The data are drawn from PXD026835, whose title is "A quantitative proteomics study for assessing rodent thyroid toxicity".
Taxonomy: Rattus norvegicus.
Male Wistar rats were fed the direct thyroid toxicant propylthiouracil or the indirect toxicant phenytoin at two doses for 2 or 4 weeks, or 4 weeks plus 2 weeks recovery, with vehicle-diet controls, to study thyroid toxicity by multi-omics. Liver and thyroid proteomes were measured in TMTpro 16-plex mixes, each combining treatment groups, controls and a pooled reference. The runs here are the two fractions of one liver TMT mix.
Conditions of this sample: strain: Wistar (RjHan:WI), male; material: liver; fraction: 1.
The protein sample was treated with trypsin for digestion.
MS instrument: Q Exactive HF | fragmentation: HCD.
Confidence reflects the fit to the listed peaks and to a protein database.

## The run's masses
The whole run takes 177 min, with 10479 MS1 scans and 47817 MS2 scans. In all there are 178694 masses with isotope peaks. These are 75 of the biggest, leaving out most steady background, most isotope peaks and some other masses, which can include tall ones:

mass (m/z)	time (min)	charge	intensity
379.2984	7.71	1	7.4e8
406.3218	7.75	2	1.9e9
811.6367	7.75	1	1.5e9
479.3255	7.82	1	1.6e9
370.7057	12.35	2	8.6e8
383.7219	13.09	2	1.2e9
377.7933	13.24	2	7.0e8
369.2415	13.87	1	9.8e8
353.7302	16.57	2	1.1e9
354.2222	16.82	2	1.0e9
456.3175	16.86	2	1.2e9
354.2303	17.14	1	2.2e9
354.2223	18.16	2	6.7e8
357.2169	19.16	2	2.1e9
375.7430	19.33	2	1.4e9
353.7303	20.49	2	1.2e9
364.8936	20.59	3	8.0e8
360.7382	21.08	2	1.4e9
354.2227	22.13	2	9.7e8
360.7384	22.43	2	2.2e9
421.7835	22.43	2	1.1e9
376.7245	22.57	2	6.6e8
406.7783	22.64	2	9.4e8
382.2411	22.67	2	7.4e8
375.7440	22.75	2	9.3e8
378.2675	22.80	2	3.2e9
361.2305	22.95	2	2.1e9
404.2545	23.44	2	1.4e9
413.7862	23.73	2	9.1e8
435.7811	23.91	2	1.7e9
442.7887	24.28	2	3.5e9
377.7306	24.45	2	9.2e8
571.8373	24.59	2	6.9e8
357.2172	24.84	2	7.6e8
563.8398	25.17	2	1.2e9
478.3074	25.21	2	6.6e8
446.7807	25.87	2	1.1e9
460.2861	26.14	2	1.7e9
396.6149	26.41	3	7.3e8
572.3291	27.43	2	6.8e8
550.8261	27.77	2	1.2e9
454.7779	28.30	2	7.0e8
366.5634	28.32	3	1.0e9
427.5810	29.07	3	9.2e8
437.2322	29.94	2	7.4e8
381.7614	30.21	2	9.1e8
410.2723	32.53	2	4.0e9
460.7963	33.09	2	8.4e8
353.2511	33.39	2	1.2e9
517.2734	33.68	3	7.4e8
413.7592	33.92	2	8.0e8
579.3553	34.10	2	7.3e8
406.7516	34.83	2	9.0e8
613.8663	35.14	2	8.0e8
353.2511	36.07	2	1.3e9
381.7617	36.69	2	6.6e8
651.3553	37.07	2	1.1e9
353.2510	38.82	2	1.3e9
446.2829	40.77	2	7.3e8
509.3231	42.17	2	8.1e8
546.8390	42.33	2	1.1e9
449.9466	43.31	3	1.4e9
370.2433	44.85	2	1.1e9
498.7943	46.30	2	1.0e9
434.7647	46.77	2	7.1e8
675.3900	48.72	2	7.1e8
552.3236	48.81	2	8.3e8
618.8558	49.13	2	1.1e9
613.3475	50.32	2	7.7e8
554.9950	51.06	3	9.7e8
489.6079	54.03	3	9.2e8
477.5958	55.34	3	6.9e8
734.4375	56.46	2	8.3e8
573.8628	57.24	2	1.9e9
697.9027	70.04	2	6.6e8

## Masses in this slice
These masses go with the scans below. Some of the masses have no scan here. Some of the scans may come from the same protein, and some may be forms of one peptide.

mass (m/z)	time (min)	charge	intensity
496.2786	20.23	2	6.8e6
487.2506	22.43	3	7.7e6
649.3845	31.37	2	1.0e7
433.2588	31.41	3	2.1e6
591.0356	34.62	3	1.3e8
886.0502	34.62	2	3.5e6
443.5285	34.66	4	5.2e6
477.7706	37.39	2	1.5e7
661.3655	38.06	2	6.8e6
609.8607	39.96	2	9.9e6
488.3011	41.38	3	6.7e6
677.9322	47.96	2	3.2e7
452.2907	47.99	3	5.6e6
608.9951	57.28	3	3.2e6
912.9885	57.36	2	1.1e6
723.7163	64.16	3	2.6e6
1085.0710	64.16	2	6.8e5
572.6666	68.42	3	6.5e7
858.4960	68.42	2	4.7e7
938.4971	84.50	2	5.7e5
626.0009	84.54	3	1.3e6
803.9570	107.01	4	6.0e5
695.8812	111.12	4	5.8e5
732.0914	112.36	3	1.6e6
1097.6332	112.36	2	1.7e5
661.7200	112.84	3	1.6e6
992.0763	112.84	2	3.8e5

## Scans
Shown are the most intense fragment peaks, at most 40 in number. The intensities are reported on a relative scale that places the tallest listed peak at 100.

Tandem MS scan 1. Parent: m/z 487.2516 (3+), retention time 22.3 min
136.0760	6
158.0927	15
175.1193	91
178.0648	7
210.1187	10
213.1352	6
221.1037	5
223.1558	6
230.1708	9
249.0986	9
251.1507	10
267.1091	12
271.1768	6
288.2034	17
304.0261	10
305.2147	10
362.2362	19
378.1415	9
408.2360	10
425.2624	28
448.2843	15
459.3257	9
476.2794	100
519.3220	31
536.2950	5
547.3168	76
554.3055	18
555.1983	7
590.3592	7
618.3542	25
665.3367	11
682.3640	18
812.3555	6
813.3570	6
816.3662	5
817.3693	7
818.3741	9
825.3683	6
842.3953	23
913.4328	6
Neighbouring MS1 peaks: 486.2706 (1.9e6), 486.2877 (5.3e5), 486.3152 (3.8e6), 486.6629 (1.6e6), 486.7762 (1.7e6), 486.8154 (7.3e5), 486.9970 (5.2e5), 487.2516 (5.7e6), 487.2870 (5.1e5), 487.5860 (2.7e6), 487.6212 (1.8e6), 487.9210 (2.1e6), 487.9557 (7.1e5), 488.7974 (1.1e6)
Peak assignments: y1-NH3 (158.0927); y1 (175.1193); y3^2 (213.1352); internal HL-CO (223.1558); internal EH-H2O (249.0986); internal HL (251.1507); internal EH (267.1091); y2-NH3 (271.1768); y2 (288.2034); whole tag (305.2147); b1 (362.2362); y3-NH3 (408.2360); y3 (425.2624); a2 (448.2843); b2 (476.2794); a3 (519.3220); y4-H2O (536.2950); b3 (547.3168); y4 (554.3055); internal C[Carbamidomethyl]QEH (555.1983); a4 (590.3592); b4 (618.3542); y5-NH3 (665.3367); y5 (682.3640); y6-NH3 (825.3683); y6 (842.3953); y7 (913.4328)
Shortlist:
  [TMTpro]-GNAAC[Carbamidomethyl]QEHLR	near certain, 99%
Protein: Bifunctional glutamate/proline--tRNA ligase (Eprs1, A0A8I6GJ92)

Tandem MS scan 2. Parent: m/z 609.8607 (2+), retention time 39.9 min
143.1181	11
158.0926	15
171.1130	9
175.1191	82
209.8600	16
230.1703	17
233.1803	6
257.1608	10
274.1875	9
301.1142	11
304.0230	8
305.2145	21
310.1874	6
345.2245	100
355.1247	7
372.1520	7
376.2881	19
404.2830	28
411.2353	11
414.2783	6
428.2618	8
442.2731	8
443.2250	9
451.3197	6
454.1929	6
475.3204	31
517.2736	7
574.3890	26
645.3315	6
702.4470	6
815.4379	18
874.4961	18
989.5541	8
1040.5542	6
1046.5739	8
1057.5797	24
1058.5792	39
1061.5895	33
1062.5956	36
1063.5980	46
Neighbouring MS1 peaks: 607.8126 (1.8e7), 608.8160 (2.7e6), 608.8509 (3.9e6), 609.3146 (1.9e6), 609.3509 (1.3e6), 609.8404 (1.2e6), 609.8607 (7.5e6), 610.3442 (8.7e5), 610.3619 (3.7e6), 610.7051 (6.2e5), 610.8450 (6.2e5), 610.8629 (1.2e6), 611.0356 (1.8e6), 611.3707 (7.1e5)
Peak assignments: internal AV-CO (143.1181); y1-NH3 (158.0926); internal AV (171.1130); y1 (175.1191); y2-NH3 (257.1608); y2 (274.1875); internal QGD (301.1142); whole tag (305.2145); y3 (345.2245); internal QGDA (372.1520); a1 (376.2881); b1 (404.2830); y4-NH3 (443.2250); b2 (475.3204); y5 (517.2736); b3 (574.3890); y6 (645.3315); b4 (702.4470); y8 (815.4379); b6 (874.4961)
Shortlist:
  [TMTpro]-VAVQGDAVR	near certain, 99%
Protein: Bifunctional glutamate/proline--tRNA ligase (Eprs1, A0A8I6GJ92)

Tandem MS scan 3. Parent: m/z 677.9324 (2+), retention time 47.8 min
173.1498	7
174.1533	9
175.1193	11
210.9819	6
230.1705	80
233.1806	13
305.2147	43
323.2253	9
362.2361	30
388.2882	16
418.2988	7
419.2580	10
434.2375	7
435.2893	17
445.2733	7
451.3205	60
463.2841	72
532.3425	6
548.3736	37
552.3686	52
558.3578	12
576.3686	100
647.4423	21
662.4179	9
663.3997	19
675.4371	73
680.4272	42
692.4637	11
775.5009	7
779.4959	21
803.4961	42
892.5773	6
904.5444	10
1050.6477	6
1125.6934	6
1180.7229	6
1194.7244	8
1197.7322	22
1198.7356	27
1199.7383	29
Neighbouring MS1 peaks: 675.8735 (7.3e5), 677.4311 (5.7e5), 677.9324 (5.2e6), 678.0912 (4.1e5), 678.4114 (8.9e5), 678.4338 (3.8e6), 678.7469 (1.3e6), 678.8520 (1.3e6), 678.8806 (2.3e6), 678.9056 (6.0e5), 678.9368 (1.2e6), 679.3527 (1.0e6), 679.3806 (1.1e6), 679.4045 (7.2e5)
Peak assignments: whole tag (305.2147); b1 (362.2361); a2 (435.2893); b2-H2O (445.2733); y1 (451.3205); b2 (463.2841); a3 (548.3736); y2 (552.3686); b3-H2O (558.3578); b3 (576.3686); a4 (647.4423); y3-H2O (662.4179); y3-NH3 (663.3997); b4 (675.4371); y3 (680.4272); a5 (775.5009); y4 (779.4959); b5 (803.4961); y5 (892.5773); b6 (904.5444)
Shortlist:
  [TMTpro]-GTLVQTK[TMTpro]	near certain, 99%
Protein: Histone H1.4 (H1-4, P15865) (or a close relative)

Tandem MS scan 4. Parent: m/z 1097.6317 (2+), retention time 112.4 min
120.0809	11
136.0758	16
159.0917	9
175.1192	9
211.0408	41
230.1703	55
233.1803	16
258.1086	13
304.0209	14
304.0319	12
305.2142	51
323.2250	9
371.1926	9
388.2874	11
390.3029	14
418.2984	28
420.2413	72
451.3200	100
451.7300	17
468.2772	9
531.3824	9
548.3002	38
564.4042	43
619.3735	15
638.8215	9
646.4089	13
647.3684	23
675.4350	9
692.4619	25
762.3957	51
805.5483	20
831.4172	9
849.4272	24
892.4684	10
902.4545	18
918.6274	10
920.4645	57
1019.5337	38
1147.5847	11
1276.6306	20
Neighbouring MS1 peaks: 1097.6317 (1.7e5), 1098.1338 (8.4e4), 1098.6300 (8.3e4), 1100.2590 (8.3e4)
Peak assignments: internal QE (258.1086); whole tag (305.2142); internal QEL (371.1926); b1 (420.2413); y1 (451.3200); b2 (548.3002); y2 (564.4042); a3 (619.3735); b3 (647.3684); y3-NH3 (675.4350); y3 (692.4619); b4 (762.3957); y4 (805.5483); b5-H2O (831.4172); b5 (849.4272); a6 (892.4684); b6-H2O (902.4545); y5 (918.6274); b6 (920.4645); b7 (1019.5337); b8 (1147.5847); b9 (1276.6306)
Shortlist:
  [TMTpro]-DQVDSAVQELLQLK[TMTpro]	near certain, 99%
Protein: Bifunctional glutamate/proline--tRNA ligase (Eprs1, A0A8I6GJ92)

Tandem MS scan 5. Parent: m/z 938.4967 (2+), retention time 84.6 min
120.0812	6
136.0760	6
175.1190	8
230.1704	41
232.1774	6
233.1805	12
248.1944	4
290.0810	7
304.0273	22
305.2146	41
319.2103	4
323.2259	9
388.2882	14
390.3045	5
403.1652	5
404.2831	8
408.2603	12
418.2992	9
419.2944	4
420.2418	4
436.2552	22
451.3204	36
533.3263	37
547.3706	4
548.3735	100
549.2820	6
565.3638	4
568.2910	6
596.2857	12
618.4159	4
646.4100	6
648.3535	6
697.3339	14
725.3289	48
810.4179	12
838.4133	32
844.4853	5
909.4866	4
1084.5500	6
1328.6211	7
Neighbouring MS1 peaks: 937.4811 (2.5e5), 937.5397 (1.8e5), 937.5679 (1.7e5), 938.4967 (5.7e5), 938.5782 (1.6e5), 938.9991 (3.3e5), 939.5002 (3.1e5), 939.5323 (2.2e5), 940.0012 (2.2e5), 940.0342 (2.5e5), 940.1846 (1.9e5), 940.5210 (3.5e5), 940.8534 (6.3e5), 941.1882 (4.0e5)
Peak assignments: F immonium (120.0812); internal C[Carbamidomethyl]E (290.0810); whole tag (305.2146); internal C[Carbamidomethyl]EI (403.1652); a1 (408.2603); b1 (436.2552); y1 (451.3204); y2 (548.3735); a2 (568.2910); b2 (596.2857); a3 (697.3339); b3 (725.3289); a4 (810.4179); b4 (838.4133); b6 (1084.5500); b8 (1328.6211)
Shortlist:
  [TMTpro]-MC[Carbamidomethyl]EIVFEDPK[TMTpro]	near certain, 99%
Protein: Bifunctional glutamate/proline--tRNA ligase (Eprs1, A0A8I6GJ92)

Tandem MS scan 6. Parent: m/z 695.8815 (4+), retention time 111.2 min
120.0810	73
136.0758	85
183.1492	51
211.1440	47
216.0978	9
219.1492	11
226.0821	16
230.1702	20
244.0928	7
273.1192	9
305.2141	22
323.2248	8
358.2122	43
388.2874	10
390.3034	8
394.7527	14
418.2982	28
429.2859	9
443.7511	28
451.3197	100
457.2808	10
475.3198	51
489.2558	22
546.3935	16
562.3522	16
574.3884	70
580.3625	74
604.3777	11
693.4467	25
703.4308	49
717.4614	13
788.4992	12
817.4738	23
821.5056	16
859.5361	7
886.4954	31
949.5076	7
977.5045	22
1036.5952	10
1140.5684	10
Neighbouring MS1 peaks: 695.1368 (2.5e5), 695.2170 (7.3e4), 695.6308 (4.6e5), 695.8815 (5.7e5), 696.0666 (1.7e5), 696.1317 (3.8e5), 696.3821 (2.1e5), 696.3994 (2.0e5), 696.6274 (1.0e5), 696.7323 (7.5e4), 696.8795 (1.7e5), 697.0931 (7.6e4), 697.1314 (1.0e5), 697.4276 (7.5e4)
Peak assignments: F immonium (120.0810); Y immonium (136.0758); internal PI-CO (183.1492); internal PI (211.1440); internal SQ (216.0978); internal EN-H2O (226.0821); internal EN (244.0928); internal SQG (273.1192); whole tag (305.2141); internal FPI (358.2122); a1 (390.3034); b1 (418.2982); y1 (451.3197); internal PIFV (457.2808); b2 (475.3198); a3 (546.3935); y2-H2O (562.3522); b3 (574.3884); y2 (580.3625); y3 (693.4467); b4 (703.4308); b5 (817.4738); y5 (821.5056); a6 (949.5076); b6 (977.5045); y7 (1036.5952); b7 (1140.5684)
Shortlist:
  [TMTpro]-LGVENC[Carbamidomethyl]YFPIFVSQGALEK[TMTpro] as its M+1 isotope	near certain, 99%
Protein: Bifunctional glutamate/proline--tRNA ligase (Eprs1, A0A8I6GJ92)

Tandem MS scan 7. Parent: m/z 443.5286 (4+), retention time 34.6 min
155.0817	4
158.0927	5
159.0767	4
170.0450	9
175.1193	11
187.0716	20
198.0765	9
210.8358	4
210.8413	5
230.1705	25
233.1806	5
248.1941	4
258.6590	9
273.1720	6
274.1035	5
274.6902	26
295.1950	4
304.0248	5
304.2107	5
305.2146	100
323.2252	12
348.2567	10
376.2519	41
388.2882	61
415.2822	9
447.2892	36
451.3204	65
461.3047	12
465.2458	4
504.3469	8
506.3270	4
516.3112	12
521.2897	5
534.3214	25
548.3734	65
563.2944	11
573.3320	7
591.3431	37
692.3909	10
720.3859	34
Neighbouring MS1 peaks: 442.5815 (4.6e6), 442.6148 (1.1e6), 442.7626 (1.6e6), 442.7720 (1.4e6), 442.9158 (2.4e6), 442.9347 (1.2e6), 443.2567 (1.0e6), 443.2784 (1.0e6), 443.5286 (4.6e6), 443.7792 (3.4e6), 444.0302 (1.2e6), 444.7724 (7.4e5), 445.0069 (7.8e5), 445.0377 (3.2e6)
Peak assignments: internal AS (159.0767); internal GE (187.0716); internal SGE (274.1035); y2^2 (274.6902); whole tag (305.2146); a1 (348.2567); b1 (376.2519); b2 (447.2892); y1 (451.3204); internal AK[TMTpro] (504.3469); a3 (506.3270); b3-H2O (516.3112); b3 (534.3214); y2 (548.3734); b4-H2O (573.3320); b4 (591.3431); a5 (692.3909); b5 (720.3859)
Shortlist:
  [TMTpro]-AASGEAK[TMTpro]PK[TMTpro]	near certain, 99%
Protein: Histone H1.4 (H1-4, P15865)

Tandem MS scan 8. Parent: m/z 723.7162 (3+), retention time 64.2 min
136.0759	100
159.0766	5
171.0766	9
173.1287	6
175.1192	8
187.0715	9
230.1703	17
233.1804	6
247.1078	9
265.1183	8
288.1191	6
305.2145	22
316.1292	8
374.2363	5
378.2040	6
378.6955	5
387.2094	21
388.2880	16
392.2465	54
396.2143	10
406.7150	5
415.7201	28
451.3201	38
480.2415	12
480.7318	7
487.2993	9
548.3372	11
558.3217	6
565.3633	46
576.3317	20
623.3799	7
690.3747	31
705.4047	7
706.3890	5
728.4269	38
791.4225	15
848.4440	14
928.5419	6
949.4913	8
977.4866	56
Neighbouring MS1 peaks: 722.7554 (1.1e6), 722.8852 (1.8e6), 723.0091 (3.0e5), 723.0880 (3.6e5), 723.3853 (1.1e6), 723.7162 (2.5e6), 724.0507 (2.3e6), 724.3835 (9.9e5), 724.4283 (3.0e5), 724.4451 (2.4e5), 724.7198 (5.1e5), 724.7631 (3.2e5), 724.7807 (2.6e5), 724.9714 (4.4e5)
Peak assignments: Y immonium (136.0759); internal TG (159.0766); internal GE (187.0715); internal YT-H2O (247.1078); internal YT (265.1183); internal TGE (288.1191); whole tag (305.2145); b1 (392.2465); y1 (451.3201); a3 (548.3372); b3-H2O (558.3217); y2 (565.3633); b3 (576.3317); b4 (690.3747); y3 (728.4269); b5 (791.4225); b6 (848.4440); y5 (928.5419); a7 (949.4913); b7 (977.4866)
Shortlist:
  [TMTpro]-SPSNTGEYTSLYNK[TMTpro]	near certain, 99%
Protein: Bifunctional glutamate/proline--tRNA ligase (Eprs1, A0A8I6GJ92)

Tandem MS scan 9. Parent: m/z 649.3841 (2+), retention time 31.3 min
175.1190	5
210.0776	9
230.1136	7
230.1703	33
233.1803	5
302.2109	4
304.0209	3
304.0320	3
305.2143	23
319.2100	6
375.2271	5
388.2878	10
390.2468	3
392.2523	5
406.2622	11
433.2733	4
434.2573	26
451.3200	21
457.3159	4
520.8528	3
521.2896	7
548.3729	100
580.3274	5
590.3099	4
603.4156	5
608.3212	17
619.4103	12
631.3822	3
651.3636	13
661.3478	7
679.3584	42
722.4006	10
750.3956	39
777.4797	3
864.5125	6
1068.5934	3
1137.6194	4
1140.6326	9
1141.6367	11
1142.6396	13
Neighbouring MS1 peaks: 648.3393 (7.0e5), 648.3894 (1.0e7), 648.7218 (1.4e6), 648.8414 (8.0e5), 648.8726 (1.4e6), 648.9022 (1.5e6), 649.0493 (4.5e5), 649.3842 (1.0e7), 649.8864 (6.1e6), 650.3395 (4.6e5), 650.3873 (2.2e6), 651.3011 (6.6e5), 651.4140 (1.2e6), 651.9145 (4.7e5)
Peak assignments: whole tag (305.2143); a1 (406.2622); b1 (434.2573); y1 (451.3200); y2 (548.3729); y3 (619.4103); a4 (651.3636); b4-H2O (661.3478); b4 (679.3584); a5 (722.4006); b5 (750.3956); y6 (864.5125)
Shortlist:
  [TMTpro]-ETGSAPK[TMTpro]	near certain, 98%
Protein: Bifunctional glutamate/proline--tRNA ligase (Eprs1, A0A8I6GJ92)

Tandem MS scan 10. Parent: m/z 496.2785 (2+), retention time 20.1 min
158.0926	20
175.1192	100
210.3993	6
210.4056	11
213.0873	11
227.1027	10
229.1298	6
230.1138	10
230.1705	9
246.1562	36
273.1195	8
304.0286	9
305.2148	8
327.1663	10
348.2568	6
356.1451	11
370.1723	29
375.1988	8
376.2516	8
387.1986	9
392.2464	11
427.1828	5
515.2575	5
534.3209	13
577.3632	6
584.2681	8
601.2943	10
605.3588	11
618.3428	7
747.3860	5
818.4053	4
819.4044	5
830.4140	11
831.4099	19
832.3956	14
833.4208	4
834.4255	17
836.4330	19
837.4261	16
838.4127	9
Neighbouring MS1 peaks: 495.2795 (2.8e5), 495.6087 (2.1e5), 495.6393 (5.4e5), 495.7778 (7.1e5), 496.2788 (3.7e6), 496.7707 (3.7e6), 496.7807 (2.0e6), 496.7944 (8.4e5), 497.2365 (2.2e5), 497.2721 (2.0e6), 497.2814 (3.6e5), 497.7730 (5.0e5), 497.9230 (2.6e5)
Peak assignments: y1-NH3 (158.0926); y1 (175.1192); internal TGA (230.1138); y2-NH3 (273.1195); whole tag (305.2148); internal TGAP (327.1663); a1 (348.2568); y3-NH3 (370.1723); b1 (376.2516); y3 (387.1986); y5 (515.2575); b3 (534.3209); a4 (577.3632); b4 (605.3588)
Shortlist:
  [TMTpro]-ATGAPDR	near certain, 98%
Protein: Bifunctional glutamate/proline--tRNA ligase (Eprs1, A0A8I6GJ92)

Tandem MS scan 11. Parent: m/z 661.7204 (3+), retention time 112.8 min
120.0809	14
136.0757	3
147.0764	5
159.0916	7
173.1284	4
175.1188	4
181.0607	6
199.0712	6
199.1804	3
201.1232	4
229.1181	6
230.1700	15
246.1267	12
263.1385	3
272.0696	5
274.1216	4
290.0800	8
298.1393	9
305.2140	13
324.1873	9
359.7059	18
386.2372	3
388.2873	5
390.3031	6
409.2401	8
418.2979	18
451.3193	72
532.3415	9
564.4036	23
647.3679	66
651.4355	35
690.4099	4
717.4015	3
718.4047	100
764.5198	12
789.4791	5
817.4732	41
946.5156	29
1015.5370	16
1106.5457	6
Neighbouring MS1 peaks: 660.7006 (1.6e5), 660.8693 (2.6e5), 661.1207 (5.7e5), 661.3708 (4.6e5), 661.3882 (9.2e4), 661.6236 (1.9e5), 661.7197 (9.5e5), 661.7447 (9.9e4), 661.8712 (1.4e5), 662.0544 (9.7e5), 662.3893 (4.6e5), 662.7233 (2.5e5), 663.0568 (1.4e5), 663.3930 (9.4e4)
Peak assignments: internal LS-CO (173.1284); internal LS (201.1232); internal VE (229.1181); internal C[Carbamidomethyl]L-CO (246.1267); internal EC[Carbamidomethyl]-H2O (272.0696); internal C[Carbamidomethyl]L (274.1216); internal EC[Carbamidomethyl] (290.0800); whole tag (305.2140); a1 (390.3031); b1 (418.2979); y1 (451.3193); b2 (532.3415); y2 (564.4036); b3 (647.3679); y3 (651.4355); a4 (690.4099); y10-H2O^2 (717.4015); b4 (718.4047); y4 (764.5198); a5 (789.4791); b5 (817.4732); b6 (946.5156); b7 (1106.5457)
Shortlist:
  [TMTpro]-INDAVEC[Carbamidomethyl]LLSLK[TMTpro]	near certain, 99%
Protein: Bifunctional glutamate/proline--tRNA ligase (Eprs1, A0A8I6GJ92)

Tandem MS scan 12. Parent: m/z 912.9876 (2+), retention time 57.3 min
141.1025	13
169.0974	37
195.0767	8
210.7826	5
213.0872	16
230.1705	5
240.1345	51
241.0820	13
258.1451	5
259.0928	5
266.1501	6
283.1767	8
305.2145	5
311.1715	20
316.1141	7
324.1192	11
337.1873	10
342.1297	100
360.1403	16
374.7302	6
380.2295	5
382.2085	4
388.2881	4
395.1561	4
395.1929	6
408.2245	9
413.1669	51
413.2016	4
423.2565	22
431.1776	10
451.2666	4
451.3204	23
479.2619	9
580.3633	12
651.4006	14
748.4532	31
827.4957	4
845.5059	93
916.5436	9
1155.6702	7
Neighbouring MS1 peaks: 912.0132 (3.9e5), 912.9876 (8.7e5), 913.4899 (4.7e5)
Peak assignments: internal AP-CO (141.1025); internal AP (169.0974); internal APA (240.1345); b2-H2O (241.0820); b2 (259.0928); internal APP (266.1501); whole tag (305.2145); internal APAA (311.1715); internal PAAP (337.1873); b3-H2O (342.1297); b3 (360.1403); internal PPAE (395.1929); internal PAAPA (408.2245); b4-H2O (413.1669); b4 (431.1776); y1 (451.3204); internal PAAPAA (479.2619); y2 (580.3633); y3 (651.4006); y4 (748.4532); y5-H2O (827.4957); y5 (845.5059); y6 (916.5436); y9 (1155.6702)
Shortlist:
  [Acetyl]-SETAPAAPAAAPPAEK[TMTpro]	near certain, 99%
Protein: a variant or close relative of Histone H1.4 (H1-4, P15865)

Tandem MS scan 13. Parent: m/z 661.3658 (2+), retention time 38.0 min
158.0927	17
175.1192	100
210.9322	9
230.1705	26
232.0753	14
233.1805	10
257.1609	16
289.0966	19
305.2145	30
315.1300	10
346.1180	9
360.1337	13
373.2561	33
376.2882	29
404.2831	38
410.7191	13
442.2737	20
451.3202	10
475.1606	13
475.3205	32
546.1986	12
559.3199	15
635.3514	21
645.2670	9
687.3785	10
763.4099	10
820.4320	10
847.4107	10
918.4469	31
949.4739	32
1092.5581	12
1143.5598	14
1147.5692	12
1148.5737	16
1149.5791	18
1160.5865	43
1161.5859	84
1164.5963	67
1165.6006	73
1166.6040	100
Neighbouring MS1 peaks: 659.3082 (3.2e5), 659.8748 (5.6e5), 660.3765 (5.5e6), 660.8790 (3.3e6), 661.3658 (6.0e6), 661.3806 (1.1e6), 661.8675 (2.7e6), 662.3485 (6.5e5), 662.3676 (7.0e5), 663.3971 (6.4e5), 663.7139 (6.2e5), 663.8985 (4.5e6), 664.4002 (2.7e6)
Peak assignments: y1-NH3 (158.0927); y1 (175.1192); y2-NH3 (257.1609); whole tag (305.2145); internal QGE (315.1300); internal C[Carbamidomethyl]QG (346.1180); internal AC[Carbamidomethyl]Q (360.1337); y3 (373.2561); a1 (376.2882); b1 (404.2831); internal C[Carbamidomethyl]QGE (475.1606); b2 (475.3205); y5 (559.3199); b3 (635.3514); y6 (687.3785); b4 (763.4099); b5 (820.4320); y7 (847.4107); y8 (918.4469); b6 (949.4739)
Shortlist:
  [TMTpro]-VAC[Carbamidomethyl]QGEVVR	near certain, 99%
Protein: Bifunctional glutamate/proline--tRNA ligase (Eprs1, A0A8I6GJ92)

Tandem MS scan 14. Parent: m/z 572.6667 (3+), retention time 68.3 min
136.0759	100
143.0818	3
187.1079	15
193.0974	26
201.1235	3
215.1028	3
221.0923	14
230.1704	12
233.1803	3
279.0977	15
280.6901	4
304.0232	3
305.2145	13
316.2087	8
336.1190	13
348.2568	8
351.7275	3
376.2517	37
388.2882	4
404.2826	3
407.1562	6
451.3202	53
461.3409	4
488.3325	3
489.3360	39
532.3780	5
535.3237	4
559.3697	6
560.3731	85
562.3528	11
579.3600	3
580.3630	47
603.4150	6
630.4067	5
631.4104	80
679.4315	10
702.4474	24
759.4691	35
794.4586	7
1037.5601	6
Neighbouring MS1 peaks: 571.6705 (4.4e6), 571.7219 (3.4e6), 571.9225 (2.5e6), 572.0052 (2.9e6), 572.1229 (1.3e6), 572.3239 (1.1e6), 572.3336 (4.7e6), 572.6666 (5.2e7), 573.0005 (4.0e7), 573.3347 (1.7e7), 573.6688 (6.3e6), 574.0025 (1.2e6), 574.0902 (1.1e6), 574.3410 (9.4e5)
Peak assignments: Y immonium (136.0759); internal AA (143.0818); internal DV-CO (187.1079); internal GY-CO (193.0974); internal DV (215.1028); internal GY (221.0923); internal YD (279.0977); whole tag (305.2145); internal GYD (336.1190); a1 (348.2568); b1 (376.2517); internal AGYD (407.1562); y1 (451.3202); a2 (461.3409); b2 (489.3360); a3 (532.3780); b3 (560.3731); y2-H2O (562.3528); y2 (580.3630); a4 (603.4150); b4 (631.4104); y3 (679.4315); b5 (702.4474); b6 (759.4691); y4 (794.4586); b8 (1037.5601)
Shortlist:
  [TMTpro]-ALAAAGYDVEK[TMTpro]	near certain, 99%
Protein: Histone H1.4 (H1-4, P15865) (or a close relative)

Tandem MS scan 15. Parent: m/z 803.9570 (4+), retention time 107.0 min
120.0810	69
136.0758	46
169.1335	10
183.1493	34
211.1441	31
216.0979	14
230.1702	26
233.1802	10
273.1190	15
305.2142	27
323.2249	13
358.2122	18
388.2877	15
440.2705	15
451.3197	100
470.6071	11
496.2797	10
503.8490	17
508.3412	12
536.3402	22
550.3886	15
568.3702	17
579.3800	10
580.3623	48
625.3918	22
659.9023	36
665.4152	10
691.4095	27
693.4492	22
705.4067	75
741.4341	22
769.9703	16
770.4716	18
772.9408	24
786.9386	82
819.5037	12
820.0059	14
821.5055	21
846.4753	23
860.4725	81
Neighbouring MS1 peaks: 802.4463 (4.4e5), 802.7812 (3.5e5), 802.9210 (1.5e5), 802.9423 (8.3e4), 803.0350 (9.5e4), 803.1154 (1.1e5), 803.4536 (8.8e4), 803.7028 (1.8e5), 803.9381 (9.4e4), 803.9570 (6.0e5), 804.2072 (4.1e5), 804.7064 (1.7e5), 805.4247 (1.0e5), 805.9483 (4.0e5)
Peak assignments: F immonium (120.0810); Y immonium (136.0758); internal PI-CO (183.1493); internal PI (211.1441); internal SQ (216.0979); internal SQG (273.1190); whole tag (305.2142); internal FPI (358.2122); y1 (451.3197); b4^2 (503.8490); b5^2 (568.3702); y2 (580.3623); b6^2 (625.3918); y3 (693.4492); b7^2 (705.4067); b8^2 (786.9386); y5 (821.5055); b9^2 (860.4725)
Shortlist:
  [TMTpro]-K[TMTpro]LGVENC[Carbamidomethyl]YFPIFVSQGALEK[TMTpro] as its M+1 isotope	near certain, 99%
Protein: Bifunctional glutamate/proline--tRNA ligase (Eprs1, A0A8I6GJ92)

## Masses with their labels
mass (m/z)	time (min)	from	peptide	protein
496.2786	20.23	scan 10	[TMTpro]-ATGAPDR	Eprs1
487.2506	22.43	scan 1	[TMTpro]-GNAAC[Carbamidomethyl]QEHLR	Eprs1
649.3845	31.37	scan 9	[TMTpro]-ETGSAPK[TMTpro]	Eprs1
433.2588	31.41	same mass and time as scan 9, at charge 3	[TMTpro]-ETGSAPK[TMTpro]	Eprs1
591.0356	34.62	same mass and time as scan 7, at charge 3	[TMTpro]-AASGEAK[TMTpro]PK[TMTpro]	H1-4
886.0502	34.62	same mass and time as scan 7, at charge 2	[TMTpro]-AASGEAK[TMTpro]PK[TMTpro]	H1-4
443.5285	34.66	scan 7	[TMTpro]-AASGEAK[TMTpro]PK[TMTpro]	H1-4
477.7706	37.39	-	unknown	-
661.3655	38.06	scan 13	[TMTpro]-VAC[Carbamidomethyl]QGEVVR	Eprs1
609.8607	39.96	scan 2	[TMTpro]-VAVQGDAVR	Eprs1
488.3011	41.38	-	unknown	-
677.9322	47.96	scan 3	[TMTpro]-GTLVQTK[TMTpro]	H1-4 (or a close relative)
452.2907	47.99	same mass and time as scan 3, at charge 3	[TMTpro]-GTLVQTK[TMTpro]	H1-4 (or a close relative)
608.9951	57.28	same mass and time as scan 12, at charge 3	[Acetyl]-SETAPAAPAAAPPAEK[TMTpro]	a variant or close relative of H1-4
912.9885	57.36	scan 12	[Acetyl]-SETAPAAPAAAPPAEK[TMTpro]	a variant or close relative of H1-4
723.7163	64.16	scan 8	[TMTpro]-SPSNTGEYTSLYNK[TMTpro]	Eprs1
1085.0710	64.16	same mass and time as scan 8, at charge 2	[TMTpro]-SPSNTGEYTSLYNK[TMTpro]	Eprs1
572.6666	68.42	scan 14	[TMTpro]-ALAAAGYDVEK[TMTpro]	H1-4 (or a close relative)
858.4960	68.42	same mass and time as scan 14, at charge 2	[TMTpro]-ALAAAGYDVEK[TMTpro]	H1-4 (or a close relative)
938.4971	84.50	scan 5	[TMTpro]-MC[Carbamidomethyl]EIVFEDPK[TMTpro]	Eprs1
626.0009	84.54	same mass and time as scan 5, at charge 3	[TMTpro]-MC[Carbamidomethyl]EIVFEDPK[TMTpro]	Eprs1
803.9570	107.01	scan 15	[TMTpro]-K[TMTpro]LGVENC[Carbamidomethyl]YFPIFVSQGALEK[TMTpro] as its M+1 isotope	Eprs1
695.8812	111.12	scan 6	[TMTpro]-LGVENC[Carbamidomethyl]YFPIFVSQGALEK[TMTpro] as its M+1 isotope	Eprs1
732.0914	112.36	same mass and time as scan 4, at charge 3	[TMTpro]-DQVDSAVQELLQLK[TMTpro]	Eprs1
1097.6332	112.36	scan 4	[TMTpro]-DQVDSAVQELLQLK[TMTpro]	Eprs1
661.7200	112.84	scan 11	[TMTpro]-INDAVEC[Carbamidomethyl]LLSLK[TMTpro]	Eprs1
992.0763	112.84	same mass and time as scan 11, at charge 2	[TMTpro]-INDAVEC[Carbamidomethyl]LLSLK[TMTpro]	Eprs1

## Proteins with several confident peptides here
- Scans 1, 2, 4, 5, 6, 8, 9, 10, 11, 13 and 15: 11 peptides of Bifunctional glutamate/proline--tRNA ligase (Eprs1, A0A8I6GJ92). These scans cover residues 130-139, 174-180, 734-740, 764-772, 823-836, 857-868, 915-923, 933-946, 1077-1096 and 1258-1267 of its 1519 residues.
- Scans 3, 7, 12 and 14: 4 peptides of Histone H1.4 (H1-4, P15865) or of its close relatives.